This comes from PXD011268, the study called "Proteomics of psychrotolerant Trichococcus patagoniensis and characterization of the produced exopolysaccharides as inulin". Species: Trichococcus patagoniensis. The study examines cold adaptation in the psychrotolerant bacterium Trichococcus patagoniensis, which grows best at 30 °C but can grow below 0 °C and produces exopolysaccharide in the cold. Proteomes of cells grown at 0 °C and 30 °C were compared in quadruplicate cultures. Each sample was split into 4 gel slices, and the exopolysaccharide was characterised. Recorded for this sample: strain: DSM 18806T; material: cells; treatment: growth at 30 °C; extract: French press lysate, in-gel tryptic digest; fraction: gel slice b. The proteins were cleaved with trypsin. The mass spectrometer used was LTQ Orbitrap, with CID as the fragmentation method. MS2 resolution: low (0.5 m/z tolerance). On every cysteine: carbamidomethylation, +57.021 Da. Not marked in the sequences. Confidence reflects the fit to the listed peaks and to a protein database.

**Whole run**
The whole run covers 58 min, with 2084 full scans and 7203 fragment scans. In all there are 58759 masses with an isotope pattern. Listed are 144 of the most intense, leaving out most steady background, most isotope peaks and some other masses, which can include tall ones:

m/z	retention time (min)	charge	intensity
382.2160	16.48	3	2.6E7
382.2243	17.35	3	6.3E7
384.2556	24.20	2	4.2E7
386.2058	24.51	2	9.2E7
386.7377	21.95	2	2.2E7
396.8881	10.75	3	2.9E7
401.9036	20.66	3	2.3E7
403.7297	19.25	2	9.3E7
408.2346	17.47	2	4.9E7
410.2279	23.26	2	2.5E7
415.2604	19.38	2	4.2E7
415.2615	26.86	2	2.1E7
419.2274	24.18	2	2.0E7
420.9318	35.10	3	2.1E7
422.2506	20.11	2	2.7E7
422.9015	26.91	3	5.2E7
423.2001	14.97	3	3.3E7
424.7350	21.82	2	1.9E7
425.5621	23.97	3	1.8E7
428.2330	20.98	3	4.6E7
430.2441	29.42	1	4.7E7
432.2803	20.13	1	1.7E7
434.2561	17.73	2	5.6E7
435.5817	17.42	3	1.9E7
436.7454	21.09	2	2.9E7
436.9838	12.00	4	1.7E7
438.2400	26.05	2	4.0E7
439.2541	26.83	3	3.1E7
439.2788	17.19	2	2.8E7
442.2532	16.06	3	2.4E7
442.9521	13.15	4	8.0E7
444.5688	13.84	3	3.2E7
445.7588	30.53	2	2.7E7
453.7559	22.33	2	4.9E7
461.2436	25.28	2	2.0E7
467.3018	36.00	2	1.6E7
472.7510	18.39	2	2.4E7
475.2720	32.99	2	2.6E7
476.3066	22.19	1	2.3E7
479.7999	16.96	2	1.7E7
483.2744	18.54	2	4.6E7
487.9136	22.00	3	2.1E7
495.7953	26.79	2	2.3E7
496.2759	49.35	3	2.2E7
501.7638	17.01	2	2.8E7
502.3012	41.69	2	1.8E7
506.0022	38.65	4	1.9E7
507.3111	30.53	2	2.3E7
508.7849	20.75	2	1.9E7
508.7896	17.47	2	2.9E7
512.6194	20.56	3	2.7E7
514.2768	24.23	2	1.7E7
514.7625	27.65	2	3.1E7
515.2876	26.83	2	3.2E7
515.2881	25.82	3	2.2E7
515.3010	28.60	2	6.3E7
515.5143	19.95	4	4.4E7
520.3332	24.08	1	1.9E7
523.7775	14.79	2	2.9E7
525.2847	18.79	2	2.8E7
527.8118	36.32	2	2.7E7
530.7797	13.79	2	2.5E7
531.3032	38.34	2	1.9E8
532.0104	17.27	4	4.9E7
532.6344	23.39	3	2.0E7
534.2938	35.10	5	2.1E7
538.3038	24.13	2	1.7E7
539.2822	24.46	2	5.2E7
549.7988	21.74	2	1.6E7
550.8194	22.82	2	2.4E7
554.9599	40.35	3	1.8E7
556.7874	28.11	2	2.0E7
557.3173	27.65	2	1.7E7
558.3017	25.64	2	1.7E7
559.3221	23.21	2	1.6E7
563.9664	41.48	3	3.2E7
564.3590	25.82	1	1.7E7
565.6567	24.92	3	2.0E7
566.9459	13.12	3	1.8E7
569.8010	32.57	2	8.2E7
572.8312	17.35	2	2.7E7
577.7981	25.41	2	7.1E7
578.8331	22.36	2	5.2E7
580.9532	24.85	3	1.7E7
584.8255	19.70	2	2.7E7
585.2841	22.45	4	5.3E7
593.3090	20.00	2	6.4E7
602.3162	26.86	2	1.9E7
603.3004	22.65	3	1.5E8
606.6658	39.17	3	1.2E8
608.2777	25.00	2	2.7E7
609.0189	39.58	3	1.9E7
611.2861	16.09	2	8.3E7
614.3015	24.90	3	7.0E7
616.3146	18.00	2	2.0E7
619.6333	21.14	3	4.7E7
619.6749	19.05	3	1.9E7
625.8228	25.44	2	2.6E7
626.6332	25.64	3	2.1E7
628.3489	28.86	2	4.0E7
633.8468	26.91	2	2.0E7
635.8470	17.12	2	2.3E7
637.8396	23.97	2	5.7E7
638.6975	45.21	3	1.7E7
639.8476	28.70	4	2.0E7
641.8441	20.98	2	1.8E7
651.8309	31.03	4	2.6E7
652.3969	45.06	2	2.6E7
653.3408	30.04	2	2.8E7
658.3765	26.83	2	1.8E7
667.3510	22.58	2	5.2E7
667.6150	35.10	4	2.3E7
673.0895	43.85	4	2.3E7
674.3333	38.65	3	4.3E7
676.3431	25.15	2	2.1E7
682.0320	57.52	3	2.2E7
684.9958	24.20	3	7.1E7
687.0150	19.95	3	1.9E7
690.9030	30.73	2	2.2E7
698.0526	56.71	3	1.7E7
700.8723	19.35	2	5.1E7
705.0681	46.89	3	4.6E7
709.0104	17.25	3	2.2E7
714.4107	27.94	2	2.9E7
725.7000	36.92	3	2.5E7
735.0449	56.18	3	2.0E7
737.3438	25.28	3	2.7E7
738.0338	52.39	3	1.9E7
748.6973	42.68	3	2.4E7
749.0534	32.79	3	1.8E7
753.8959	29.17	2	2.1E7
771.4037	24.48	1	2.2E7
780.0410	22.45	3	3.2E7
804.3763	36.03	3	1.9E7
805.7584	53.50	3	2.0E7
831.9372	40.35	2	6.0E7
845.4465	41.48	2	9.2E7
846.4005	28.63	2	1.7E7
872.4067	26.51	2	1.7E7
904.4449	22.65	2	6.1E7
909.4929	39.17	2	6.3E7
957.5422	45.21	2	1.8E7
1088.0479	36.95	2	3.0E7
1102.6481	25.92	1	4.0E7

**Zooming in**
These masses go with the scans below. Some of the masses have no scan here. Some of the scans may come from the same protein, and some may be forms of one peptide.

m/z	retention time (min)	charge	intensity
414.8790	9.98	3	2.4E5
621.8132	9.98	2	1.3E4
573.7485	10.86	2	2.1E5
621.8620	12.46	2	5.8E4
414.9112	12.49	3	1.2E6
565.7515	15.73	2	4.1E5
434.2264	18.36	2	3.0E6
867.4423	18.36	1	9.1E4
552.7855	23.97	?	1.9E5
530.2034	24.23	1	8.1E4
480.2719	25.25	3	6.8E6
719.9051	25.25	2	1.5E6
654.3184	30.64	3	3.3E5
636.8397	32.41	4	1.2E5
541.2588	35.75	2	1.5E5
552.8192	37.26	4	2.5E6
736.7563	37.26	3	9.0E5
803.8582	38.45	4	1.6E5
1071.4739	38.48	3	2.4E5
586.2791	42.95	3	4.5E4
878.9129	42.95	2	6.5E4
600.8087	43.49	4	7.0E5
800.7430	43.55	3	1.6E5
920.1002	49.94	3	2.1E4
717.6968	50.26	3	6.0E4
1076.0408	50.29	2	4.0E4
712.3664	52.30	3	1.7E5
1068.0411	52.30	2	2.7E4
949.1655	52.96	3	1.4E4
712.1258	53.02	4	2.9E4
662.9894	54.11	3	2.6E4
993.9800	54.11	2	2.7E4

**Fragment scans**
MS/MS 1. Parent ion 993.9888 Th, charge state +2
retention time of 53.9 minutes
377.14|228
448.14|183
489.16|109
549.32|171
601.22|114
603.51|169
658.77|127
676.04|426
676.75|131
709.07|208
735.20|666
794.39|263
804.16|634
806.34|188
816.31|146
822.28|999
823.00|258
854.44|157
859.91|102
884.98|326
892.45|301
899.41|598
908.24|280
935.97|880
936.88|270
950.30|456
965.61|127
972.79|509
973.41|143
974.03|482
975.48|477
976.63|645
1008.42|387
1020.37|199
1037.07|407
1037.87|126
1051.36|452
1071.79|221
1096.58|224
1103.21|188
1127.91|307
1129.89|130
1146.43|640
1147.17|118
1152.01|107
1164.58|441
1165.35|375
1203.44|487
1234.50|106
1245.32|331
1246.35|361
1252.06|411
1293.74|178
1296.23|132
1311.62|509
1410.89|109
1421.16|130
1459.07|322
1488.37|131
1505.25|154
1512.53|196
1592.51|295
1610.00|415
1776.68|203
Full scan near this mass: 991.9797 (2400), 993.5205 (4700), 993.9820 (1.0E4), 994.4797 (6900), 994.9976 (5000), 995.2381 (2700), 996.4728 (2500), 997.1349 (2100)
Top hit: GNPFFIFLTQSGETADSR (almost certain)
Fragment ions: 377.14 y3 | 448.14 y4 | 549.32 y5 | 676.04 b6 | 735.20 y7 | 806.34 b7-NH3 | 822.28 y8 | 859.91 y15^2+ | 908.24 y16^2+ or a8 | 950.30 y9 | 965.61 y17^2+ | 1020.37 b9-NH3 | 1051.36 y10 | 1164.58 y11 | 1234.50 b11-H2O | 1311.62 y12

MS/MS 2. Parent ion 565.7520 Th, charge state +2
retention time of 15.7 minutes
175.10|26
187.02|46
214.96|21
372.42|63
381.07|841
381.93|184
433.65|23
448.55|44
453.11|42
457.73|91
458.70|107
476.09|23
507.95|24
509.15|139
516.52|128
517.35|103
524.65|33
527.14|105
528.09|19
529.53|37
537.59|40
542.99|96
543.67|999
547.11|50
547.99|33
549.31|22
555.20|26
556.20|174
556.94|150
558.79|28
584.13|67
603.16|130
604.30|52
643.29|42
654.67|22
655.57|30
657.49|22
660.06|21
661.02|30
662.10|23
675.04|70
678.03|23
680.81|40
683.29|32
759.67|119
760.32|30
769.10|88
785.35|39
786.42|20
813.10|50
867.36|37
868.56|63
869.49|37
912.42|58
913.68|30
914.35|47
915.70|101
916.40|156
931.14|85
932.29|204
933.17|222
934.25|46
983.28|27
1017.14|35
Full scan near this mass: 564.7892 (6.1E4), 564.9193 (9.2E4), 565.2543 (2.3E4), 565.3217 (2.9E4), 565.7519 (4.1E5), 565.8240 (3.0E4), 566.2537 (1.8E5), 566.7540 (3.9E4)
Top hit: ITM[+15.9949]NAMYDR (almost certain)
Fragment ions: 175.10 y1 | 187.02 a2 | 214.96 b2 | 453.11 y3 | 458.70 y7^2+ | 476.09 b4 | 509.15 y8^2+ | 547.11 b5 | 556.94 parent-H2O^2+ | 584.13 y4 | 660.06 b6-H2O | 769.10 y6 | 916.40 y7

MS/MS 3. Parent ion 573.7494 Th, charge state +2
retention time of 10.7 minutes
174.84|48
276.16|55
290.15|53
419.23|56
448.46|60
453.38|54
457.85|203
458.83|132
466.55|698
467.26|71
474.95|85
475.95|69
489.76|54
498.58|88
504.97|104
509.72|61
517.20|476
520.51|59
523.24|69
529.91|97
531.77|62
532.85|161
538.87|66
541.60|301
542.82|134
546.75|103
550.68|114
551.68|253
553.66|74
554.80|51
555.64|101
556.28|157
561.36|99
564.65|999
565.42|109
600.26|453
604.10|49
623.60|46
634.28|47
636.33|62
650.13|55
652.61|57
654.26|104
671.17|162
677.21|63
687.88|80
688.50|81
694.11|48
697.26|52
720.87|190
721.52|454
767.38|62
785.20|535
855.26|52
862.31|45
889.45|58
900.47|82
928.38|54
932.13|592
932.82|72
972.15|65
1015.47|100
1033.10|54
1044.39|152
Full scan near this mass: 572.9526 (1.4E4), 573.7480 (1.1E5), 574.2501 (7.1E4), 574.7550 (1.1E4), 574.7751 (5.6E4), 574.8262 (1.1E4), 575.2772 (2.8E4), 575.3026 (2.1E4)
Relative to scan 2, the neutral mass is about 15.99 Da heavier. Shared peaks include that scan's y1. Shifted by that mass, divided by the ion's charge: that scan's y4 to 600.26, y6 to 785.20, y7 to 932.13, y7^2+ to 466.55, y8^2+ to 517.20.
Top hit: ITM[+15.9949]NAM[+15.9949]YDR (almost certain)
Fragment ions: 174.84 y1 | 290.15 y2 | 466.55 y7^2+ | 517.20 y8^2+ | 564.65 parent-H2O^2+ | 600.26 y4 | 654.26 y5-NH3 | 671.17 y5 | 677.21 b6-NH3 | 694.11 b6 | 785.20 y6 | 932.13 y7 | 972.15 b8

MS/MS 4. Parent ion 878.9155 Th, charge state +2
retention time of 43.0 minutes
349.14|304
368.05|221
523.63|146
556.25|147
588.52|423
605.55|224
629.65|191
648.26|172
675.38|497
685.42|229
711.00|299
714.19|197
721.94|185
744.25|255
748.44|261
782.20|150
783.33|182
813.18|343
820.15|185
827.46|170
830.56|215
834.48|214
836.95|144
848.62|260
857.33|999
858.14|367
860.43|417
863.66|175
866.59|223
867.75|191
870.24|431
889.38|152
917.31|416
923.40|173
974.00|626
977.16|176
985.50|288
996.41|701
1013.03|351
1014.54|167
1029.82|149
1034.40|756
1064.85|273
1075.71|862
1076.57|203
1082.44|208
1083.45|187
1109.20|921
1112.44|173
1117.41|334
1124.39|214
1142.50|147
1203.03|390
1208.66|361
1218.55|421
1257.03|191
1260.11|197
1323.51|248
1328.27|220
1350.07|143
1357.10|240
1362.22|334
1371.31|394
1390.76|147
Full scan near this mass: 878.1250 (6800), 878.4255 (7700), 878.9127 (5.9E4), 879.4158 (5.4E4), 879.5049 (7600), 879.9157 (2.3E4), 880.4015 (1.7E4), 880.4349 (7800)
Top hit: ANTVDFISFSYYSSR (almost certain)
Fragment ions: 349.14 y3 | 368.05 b4-H2O | 648.26 b6 | 675.38 y5 | 744.25 b7-NH3 or y6-H2O | 870.24 parent-H2O^2+ | 996.41 y8 | 1082.44 b10 | 1109.20 y9 | 1371.31 y11

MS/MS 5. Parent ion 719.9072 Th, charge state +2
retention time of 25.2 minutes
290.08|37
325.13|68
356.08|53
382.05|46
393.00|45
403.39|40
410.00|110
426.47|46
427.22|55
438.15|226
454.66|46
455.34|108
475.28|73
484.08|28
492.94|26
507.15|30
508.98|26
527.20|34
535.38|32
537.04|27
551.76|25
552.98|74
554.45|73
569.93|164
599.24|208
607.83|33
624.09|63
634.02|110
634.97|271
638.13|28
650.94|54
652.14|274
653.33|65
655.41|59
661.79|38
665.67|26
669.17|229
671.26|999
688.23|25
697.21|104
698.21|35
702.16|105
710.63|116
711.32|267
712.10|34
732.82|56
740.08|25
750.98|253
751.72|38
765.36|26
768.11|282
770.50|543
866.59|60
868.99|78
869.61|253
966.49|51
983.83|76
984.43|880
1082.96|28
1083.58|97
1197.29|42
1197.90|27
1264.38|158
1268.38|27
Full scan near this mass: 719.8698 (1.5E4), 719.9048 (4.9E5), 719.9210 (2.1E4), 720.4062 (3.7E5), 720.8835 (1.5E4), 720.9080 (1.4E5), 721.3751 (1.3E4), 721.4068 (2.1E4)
Top hit: GLANVDVVPVGKDR (almost certain)
Fragment ions: 290.08 y2 | 356.08 b4 | 427.22 a5 | 438.15 b5-NH3 | 455.34 b5 | 475.28 y4 | 569.93 b6 | 599.24 y11^2+ | 634.97 y12^2+ | 652.14 b7-NH3 | 669.17 b7 | 671.26 y6 | 710.63 parent-H2O^2+ | 768.11 b8 | 770.50 y7 | 869.61 y8 | 966.49 y9-H2O | 984.43 y9 | 1083.58 y10 | 1264.38 b13

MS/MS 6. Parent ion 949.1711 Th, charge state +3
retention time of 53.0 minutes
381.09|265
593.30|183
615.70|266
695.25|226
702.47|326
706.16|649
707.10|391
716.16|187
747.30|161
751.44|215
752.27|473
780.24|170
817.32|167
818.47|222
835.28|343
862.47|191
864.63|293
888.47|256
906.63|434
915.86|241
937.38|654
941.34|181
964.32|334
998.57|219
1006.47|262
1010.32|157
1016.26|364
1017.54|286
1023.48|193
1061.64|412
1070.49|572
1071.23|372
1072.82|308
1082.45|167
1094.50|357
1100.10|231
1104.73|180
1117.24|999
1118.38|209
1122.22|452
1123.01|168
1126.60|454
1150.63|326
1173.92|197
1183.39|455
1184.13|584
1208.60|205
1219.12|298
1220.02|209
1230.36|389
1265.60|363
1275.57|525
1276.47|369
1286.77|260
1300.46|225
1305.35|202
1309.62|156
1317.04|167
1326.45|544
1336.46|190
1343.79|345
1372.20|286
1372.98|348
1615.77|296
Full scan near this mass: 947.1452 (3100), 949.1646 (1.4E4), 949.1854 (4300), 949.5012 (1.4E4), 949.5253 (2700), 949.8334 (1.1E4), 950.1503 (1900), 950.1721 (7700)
Top hit: HGTIALIEEGTPVLAIITQADMASHTR (almost certain)
Fragment ions: 381.09 a4 | 593.30 b6 | 615.70 y11^2+ | 706.16 b7 | 707.10 b7 isotope | 716.16 b14^2+ | 752.27 b15^2+ | 817.32 y7 or b8-H2O | 835.28 b8 | 862.47 y16^2+ | 864.63 b17^2+ | 915.86 b18^2+ | 941.34 y18^2+ | 964.32 b9 | 1016.26 y9 | 1070.49 y20^2+ | 1072.82 b21^2+ | 1117.24 y10 | 1118.38 y10 isotope | 1122.22 b11 | 1173.92 b23^2+ | 1183.39 y22^2+ | 1208.60 b24-NH3^2+ or b24-H2O^2+ | 1219.12 y23^2+ | 1230.36 y11 | 1275.57 y24^2+ | 1300.46 b13-H2O | 1317.04 y25-H2O^2+ | 1336.46 b26^2+ | 1615.77 b16

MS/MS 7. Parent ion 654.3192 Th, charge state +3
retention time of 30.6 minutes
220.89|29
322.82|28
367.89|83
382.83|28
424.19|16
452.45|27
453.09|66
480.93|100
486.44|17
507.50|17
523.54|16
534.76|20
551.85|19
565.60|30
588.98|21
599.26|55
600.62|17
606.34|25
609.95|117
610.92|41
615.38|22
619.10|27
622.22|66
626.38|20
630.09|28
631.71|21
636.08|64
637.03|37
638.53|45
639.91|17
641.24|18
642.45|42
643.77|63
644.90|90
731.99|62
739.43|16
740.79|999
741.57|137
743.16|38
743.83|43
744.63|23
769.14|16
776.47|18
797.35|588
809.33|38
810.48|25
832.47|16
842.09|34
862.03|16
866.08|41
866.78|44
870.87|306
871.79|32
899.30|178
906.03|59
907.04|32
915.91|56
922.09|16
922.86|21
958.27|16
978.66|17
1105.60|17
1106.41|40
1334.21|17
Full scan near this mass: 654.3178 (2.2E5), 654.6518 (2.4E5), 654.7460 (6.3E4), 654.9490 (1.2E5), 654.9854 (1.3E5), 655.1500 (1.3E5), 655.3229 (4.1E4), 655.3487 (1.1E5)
Top hit: YGFIYVDRDNEGNGTLK (almost certain)
Fragment ions: 220.89 b2 | 367.89 b3 | 453.09 a4 | 480.93 b4 | 588.98 y6 | 609.95 y11^2+ | 622.22 b10^2+ | 740.79 y13^2+ | 743.16 b6 | 797.35 y14^2+ | 870.87 y15^2+

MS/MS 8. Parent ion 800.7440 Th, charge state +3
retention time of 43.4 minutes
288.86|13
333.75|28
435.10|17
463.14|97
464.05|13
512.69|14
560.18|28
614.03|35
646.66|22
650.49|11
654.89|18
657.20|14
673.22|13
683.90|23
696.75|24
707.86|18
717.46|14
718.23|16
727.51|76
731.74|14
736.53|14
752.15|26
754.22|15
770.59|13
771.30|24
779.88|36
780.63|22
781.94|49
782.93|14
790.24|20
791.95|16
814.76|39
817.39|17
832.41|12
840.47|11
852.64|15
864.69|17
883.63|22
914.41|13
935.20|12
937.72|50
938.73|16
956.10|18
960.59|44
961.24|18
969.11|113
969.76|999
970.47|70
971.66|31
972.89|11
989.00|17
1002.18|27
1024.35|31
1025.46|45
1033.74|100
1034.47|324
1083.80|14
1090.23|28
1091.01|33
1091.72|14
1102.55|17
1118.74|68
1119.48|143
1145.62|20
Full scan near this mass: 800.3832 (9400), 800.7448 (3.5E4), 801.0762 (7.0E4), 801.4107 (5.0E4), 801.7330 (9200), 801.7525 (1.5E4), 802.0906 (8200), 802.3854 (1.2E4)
Top hit: YGIEPLVTITHFDCPM[+15.9949]HLIK (almost certain)
Fragment ions: 463.14 b4 | 464.05 b4 isotope | 560.18 b5 | 727.51 y18^3+ | 960.59 y16-H2O^2+ | 969.76 y16^2+ | 1034.47 y17^2+ | 1119.48 y19^2+

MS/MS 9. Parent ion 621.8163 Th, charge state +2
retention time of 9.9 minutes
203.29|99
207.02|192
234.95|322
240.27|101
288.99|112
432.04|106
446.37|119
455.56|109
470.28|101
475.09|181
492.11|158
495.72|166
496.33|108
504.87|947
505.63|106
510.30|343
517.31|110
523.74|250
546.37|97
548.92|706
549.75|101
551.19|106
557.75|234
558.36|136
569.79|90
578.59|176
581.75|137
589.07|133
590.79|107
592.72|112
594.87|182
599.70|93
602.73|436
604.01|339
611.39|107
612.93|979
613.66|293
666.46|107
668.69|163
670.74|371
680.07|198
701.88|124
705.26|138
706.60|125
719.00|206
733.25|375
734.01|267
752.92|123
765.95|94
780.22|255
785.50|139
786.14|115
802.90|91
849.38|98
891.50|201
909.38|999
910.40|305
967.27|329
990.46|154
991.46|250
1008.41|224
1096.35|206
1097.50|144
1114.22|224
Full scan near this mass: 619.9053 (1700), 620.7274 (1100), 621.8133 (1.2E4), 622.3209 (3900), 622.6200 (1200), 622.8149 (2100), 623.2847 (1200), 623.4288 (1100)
Top hit: SFVENRPHEK (almost certain)
Fragment ions: 207.02 a2 | 234.95 b2 | 492.11 y4-H2O | 504.87 y8^2+ | 510.30 y4 | 548.92 b9^2+ | 612.93 parent-H2O^2+ | 705.26 a6 | 733.25 b6 | 780.22 y6 | 909.38 y7 | 910.40 y7 isotope | 967.27 b8 | 1008.41 y8 | 1096.35 b9 | 1097.50 b9 isotope

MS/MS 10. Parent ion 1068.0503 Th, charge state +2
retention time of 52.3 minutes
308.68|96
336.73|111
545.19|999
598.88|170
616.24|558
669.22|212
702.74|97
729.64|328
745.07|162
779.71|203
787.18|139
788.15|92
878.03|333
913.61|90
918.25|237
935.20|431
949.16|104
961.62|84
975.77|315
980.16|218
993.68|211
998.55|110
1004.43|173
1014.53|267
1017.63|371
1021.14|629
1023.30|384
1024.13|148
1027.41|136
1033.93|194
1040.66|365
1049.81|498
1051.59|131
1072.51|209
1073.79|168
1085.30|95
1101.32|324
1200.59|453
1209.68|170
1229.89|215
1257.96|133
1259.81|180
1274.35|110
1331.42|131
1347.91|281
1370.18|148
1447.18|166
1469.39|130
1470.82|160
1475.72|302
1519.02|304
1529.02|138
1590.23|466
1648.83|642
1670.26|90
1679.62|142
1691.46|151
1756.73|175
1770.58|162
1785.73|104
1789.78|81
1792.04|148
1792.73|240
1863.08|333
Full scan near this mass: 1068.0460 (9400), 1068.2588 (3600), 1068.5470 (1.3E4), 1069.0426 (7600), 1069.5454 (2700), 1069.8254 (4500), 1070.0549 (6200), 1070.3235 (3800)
Top hit: MANGIADDFVSTALLATTAPR (almost certain)
Fragment ions: 545.19 y5 | 616.24 y6 | 913.61 y9 | 918.25 b9-NH3 | 935.20 b9 | 1014.53 y10 | 1101.32 y11 | 1200.59 y12 | 1347.91 y13 | 1648.83 y16 | 1792.73 b18

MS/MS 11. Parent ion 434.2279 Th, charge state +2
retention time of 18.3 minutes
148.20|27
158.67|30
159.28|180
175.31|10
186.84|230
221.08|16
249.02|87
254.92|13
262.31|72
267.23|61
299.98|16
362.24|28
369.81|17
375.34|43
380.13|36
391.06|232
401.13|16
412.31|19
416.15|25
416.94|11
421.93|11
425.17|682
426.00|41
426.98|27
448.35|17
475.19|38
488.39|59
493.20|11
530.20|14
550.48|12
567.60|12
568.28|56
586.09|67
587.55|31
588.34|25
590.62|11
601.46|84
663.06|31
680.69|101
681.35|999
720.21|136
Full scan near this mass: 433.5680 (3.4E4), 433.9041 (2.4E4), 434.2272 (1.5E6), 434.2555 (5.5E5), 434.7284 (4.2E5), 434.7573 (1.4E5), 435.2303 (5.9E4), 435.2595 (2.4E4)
Top hit: SVLKYEE (highly likely)
Fragment ions: 148.20 y1 | 159.28 a2 | 186.84 b2 | 391.06 y6^2+ | 425.17 parent-H2O^2+ | 568.28 y4 | 681.35 y5 | 720.21 b6

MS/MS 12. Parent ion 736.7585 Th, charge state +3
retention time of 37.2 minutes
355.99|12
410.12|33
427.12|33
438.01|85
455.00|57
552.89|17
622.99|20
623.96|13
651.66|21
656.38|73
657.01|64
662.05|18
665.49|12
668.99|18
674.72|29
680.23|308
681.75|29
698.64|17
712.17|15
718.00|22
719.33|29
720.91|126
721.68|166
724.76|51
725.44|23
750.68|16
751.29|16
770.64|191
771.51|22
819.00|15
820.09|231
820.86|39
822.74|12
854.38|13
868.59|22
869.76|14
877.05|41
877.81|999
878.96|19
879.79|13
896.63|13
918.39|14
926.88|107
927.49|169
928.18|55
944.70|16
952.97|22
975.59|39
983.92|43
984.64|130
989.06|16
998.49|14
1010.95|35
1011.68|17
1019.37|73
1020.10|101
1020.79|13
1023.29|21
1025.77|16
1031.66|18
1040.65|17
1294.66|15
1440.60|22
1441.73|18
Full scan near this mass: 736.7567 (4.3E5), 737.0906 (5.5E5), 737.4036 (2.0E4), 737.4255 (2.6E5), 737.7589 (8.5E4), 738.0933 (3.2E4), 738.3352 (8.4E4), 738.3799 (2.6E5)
Top hit: GLANVDVVPVGKDRWAIITGK (almost certain)
Fragment ions: 680.23 y19^3+ | 718.00 y20^3+ | 720.91 y13^2+ | 770.64 y14^2+ | 820.09 y15^2+ | 868.59 y16-H2O^2+ | 877.81 y16^2+ | 926.88 y17^2+ | 983.92 y18^2+

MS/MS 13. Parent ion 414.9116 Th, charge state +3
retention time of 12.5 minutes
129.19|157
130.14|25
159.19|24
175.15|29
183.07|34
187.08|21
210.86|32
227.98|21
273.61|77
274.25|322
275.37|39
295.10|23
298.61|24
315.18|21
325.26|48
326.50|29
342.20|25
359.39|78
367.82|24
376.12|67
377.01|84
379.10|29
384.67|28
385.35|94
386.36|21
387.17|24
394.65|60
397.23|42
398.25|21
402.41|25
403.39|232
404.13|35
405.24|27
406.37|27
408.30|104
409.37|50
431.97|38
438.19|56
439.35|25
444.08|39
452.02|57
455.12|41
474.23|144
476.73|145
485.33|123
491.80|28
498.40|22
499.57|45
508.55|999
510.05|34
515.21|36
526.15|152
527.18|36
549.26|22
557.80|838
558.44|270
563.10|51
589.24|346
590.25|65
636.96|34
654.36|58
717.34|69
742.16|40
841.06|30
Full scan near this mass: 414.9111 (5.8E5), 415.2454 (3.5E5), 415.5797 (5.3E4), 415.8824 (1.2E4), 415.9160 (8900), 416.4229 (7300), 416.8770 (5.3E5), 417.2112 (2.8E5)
Top hit: KVNIAKDAEVR (almost certain)
Fragment ions: 175.15 y1 | 274.25 y2 | 342.20 b3 | 385.35 b7^2+ | 394.65 y7^2+ | 438.19 b4-NH3 | 474.23 y4 | 476.73 b9-NH3^2+ or b9-H2O^2+ | 485.33 b9^2+ | 508.55 y9^2+ | 557.80 y10^2+ | 589.24 y5 | 590.25 y5 isotope | 654.36 b6 | 717.34 y6

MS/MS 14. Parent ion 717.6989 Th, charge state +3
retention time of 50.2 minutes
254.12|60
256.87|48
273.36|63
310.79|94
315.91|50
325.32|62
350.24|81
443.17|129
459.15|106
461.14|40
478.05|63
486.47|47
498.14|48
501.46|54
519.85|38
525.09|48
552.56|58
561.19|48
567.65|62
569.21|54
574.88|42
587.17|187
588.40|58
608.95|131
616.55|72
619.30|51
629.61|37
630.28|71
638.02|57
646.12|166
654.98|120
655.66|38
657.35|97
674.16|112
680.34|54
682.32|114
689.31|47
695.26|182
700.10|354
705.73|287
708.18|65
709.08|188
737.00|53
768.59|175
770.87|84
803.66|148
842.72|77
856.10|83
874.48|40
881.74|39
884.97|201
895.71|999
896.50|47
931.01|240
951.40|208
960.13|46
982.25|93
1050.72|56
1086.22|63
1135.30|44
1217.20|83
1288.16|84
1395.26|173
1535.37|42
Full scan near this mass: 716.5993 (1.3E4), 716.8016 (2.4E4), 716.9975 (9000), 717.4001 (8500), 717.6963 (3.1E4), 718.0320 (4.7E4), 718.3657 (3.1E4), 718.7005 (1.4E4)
Top hit: M[+15.9949]ANGIADDFVSTALLATTAPR (highly likely)
Fragment ions: 254.12 y2-H2O | 273.36 y5^2+ | 569.21 b11^2+ | 674.16 y13^2+ | 689.31 b7 | 768.59 b15^2+ | 803.66 b16^2+ | 881.74 y17^2+ | 895.71 b18-H2O^2+ or y9-H2O | 951.40 b9

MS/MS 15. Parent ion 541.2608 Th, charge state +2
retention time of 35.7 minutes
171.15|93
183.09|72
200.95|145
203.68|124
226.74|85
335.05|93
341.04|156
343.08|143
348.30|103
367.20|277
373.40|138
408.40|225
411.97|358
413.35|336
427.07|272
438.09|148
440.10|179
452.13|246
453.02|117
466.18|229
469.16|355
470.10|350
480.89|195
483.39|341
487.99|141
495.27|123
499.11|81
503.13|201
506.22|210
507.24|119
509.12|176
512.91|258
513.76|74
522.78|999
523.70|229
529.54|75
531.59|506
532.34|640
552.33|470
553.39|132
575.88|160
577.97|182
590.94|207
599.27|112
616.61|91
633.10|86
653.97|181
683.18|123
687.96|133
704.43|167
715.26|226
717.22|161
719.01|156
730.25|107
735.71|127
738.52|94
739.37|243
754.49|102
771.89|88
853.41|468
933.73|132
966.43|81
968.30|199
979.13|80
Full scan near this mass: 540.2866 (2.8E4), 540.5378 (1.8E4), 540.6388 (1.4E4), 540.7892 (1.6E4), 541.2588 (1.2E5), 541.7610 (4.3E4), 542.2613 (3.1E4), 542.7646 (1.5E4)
Top hit: LDNWWYGK (highly likely)
Fragment ions: 343.08 b3 | 367.20 y3 | 532.34 parent-H2O^2+ | 715.26 b5 | 739.37 y5 | 853.41 y6 | 968.30 y7

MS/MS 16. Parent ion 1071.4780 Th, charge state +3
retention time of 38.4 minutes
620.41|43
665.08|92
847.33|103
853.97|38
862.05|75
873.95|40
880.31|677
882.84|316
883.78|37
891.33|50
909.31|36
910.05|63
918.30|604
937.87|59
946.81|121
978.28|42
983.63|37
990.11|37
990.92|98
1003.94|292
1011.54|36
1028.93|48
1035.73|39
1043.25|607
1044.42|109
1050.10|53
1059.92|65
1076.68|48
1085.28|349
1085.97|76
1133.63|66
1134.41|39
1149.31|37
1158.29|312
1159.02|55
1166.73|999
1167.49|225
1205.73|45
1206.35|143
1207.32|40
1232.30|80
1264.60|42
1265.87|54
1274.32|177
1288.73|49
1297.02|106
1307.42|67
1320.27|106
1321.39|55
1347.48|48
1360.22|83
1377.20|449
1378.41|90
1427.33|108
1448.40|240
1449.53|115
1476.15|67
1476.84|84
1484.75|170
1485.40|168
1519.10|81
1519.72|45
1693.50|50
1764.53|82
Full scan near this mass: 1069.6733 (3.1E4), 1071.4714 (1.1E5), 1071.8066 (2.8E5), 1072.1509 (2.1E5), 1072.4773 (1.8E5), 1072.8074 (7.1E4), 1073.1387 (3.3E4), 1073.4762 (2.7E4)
Top hit: IAHEVDPENQVGCMLAAGNYYPYTCDPK (almost certain)
Fragment ions: 665.08 b6 | 847.33 b15^2+ | 880.31 y7 | 882.84 b16^2+ or y15^2+ | 891.33 b8 | 909.31 b17-H2O^2+ | 918.30 b17^2+ | 937.87 b18-H2O^2+ | 946.81 b18^2+ | 990.92 y17^2+ | 1003.94 b19^2+ | 1043.25 y8 | 1044.42 y8 isotope | 1085.28 b20^2+ | 1158.29 b21-H2O^2+ or b21-NH3^2+ | 1166.73 b21^2+ | 1206.35 y9 | 1207.32 y9 isotope | 1232.30 b11 | 1274.32 y22^2+ | 1297.02 b23^2+ | 1320.27 y10 | 1321.39 y10 isotope | 1347.48 b24^2+ | 1360.22 y11-NH3 | 1377.20 y11 | 1427.33 b25^2+ | 1448.40 y12 | 1484.75 b26^2+ | 1693.50 b15 | 1764.53 b16

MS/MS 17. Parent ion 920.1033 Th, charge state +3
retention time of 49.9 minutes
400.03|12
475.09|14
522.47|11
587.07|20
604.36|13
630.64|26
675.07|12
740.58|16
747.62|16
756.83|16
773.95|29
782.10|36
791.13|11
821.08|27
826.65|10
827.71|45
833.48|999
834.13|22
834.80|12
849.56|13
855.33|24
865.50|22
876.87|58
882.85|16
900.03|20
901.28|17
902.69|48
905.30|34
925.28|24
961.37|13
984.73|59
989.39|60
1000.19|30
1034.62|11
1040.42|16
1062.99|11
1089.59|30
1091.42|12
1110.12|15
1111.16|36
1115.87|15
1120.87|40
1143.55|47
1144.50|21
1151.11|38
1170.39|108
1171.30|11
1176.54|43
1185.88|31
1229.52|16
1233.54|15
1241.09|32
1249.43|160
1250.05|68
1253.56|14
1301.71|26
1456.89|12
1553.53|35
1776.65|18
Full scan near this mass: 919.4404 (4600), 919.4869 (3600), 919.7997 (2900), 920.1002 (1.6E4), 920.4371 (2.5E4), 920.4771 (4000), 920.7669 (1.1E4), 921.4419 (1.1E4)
Top hit: IFPNGDEQEPNEEGLKFYEDLFK (highly likely)
Fragment ions: 630.64 y10^2+ | 833.48 y21^3+ | 1089.59 y8 | 1176.54 b20^2+ | 1249.43 y21^2+

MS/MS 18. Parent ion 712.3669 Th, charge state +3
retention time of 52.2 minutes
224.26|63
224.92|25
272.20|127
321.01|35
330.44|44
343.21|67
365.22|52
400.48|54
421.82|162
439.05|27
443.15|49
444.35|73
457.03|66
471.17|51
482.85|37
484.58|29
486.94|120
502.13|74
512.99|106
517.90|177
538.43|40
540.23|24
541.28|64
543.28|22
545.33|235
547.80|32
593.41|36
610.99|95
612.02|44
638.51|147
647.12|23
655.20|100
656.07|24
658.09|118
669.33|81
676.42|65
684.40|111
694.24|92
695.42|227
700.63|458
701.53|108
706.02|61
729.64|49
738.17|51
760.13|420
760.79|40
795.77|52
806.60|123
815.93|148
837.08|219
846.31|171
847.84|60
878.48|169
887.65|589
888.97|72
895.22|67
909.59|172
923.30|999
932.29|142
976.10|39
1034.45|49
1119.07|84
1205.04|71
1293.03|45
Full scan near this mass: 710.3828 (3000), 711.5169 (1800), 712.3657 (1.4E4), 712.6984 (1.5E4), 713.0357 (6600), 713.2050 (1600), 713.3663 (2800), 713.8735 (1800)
Top hit: MANGIADDFVSTALLATTAPR (almost certain)
Fragment ions: 272.20 y2 | 343.21 y3 | 365.22 y7^2+ | 421.82 y8^2+ | 444.35 y4 | 517.90 b10^2+ | 540.23 b6-H2O | 541.28 b6-NH3 | 545.33 y5 | 638.51 b13-H2O^2+ | 655.20 b7-H2O | 656.07 b7-H2O isotope | 729.64 y7 | 760.13 b15^2+ | 815.93 y16-H2O^2+ | 846.31 b17^2+ | 923.30 b19-H2O^2+ | 932.29 b19^2+ | 1034.45 b10

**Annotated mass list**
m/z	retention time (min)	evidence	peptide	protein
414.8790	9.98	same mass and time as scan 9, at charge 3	SFVENRPHEK	Glucose-1-phosphate adenylyltransferase (A0A2T5IN24)
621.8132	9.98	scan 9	SFVENRPHEK	Glucose-1-phosphate adenylyltransferase (A0A2T5IN24)
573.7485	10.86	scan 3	ITM[+15.9949]NAM[+15.9949]YDR	6-phospho-beta-glucosidase (A0A2T5INR2)
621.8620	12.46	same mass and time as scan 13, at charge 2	KVNIAKDAEVR	Glucose-1-phosphate adenylyltransferase (A0A2T5IN24)
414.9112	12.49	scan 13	KVNIAKDAEVR	Glucose-1-phosphate adenylyltransferase (A0A2T5IN24)
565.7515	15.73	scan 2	ITM[+15.9949]NAMYDR	6-phospho-beta-glucosidase (A0A2T5INR2)
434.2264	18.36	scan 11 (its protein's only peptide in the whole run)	SVLKYEE	Carbonic anhydrase (A0A2T5IK01) (rests on one peptide)
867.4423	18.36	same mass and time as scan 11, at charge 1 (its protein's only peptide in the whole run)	SVLKYEE	Carbonic anhydrase (A0A2T5IK01) (rests on one peptide)
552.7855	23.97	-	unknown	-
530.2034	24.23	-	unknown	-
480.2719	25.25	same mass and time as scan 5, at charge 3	GLANVDVVPVGKDR	6-phospho-beta-glucosidase (A0A2T5INR2)
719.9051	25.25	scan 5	GLANVDVVPVGKDR	6-phospho-beta-glucosidase (A0A2T5INR2)
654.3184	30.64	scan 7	YGFIYVDRDNEGNGTLK	6-phospho-beta-glucosidase (A0A2T5INR2)
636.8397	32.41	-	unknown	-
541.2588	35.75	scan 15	LDNWWYGK	NADH:ubiquinone reductase (non-electrogenic) (A0A2T5IJB6)
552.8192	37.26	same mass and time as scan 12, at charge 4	GLANVDVVPVGKDRWAIITGK	6-phospho-beta-glucosidase (A0A2T5INR2)
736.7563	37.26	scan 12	GLANVDVVPVGKDRWAIITGK	6-phospho-beta-glucosidase (A0A2T5INR2)
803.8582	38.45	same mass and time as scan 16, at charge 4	IAHEVDPENQVGCMLAAGNYYPYTCDPK	6-phospho-beta-glucosidase (A0A2T5INR2)
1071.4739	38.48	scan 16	IAHEVDPENQVGCMLAAGNYYPYTCDPK	6-phospho-beta-glucosidase (A0A2T5INR2)
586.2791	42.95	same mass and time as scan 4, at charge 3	ANTVDFISFSYYSSR	6-phospho-beta-glucosidase (A0A2T5INR2)
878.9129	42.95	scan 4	ANTVDFISFSYYSSR	6-phospho-beta-glucosidase (A0A2T5INR2)
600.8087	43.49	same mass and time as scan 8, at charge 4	YGIEPLVTITHFDCPM[+15.9949]HLIK	6-phospho-beta-glucosidase (A0A2T5INR2)
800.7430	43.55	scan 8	YGIEPLVTITHFDCPM[+15.9949]HLIK	6-phospho-beta-glucosidase (A0A2T5INR2)
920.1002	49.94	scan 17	IFPNGDEQEPNEEGLKFYEDLFK	6-phospho-beta-glucosidase (A0A2T5INR2)
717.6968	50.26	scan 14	M[+15.9949]ANGIADDFVSTALLATTAPR	coaBC
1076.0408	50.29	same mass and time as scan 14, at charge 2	M[+15.9949]ANGIADDFVSTALLATTAPR	coaBC
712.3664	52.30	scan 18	MANGIADDFVSTALLATTAPR	coaBC
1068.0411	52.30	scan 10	MANGIADDFVSTALLATTAPR	coaBC
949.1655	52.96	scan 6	HGTIALIEEGTPVLAIITQADMASHTR	glmS
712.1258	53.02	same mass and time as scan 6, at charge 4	HGTIALIEEGTPVLAIITQADMASHTR	glmS
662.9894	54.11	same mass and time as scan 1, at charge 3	GNPFFIFLTQSGETADSR	glmS
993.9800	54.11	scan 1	GNPFFIFLTQSGETADSR	glmS

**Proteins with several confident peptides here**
- Scans 1 and 6: 2 peptides of Glutamine--fructose-6-phosphate aminotransferase [isomerizing] (glmS, A0A2T5INW7). These scans cover residues 339-356 and 502-528 of its 602 residues.
- Scans 2, 3, 4, 5, 7, 8, 12, 16 and 17: 8 peptides of 6-phospho-beta-glucosidase (C8U37_104112, A0A2T5INR2). These scans cover residues 28-48, 96-118, 123-142, 222-249, 300-314, 355-363 and 437-453 of its 476 residues.
- Scans 9 and 13: 2 peptides of Glucose-1-phosphate adenylyltransferase (C8U37_105120, A0A2T5IN24). These scans cover residues 160-169 and 320-330 of its 381 residues.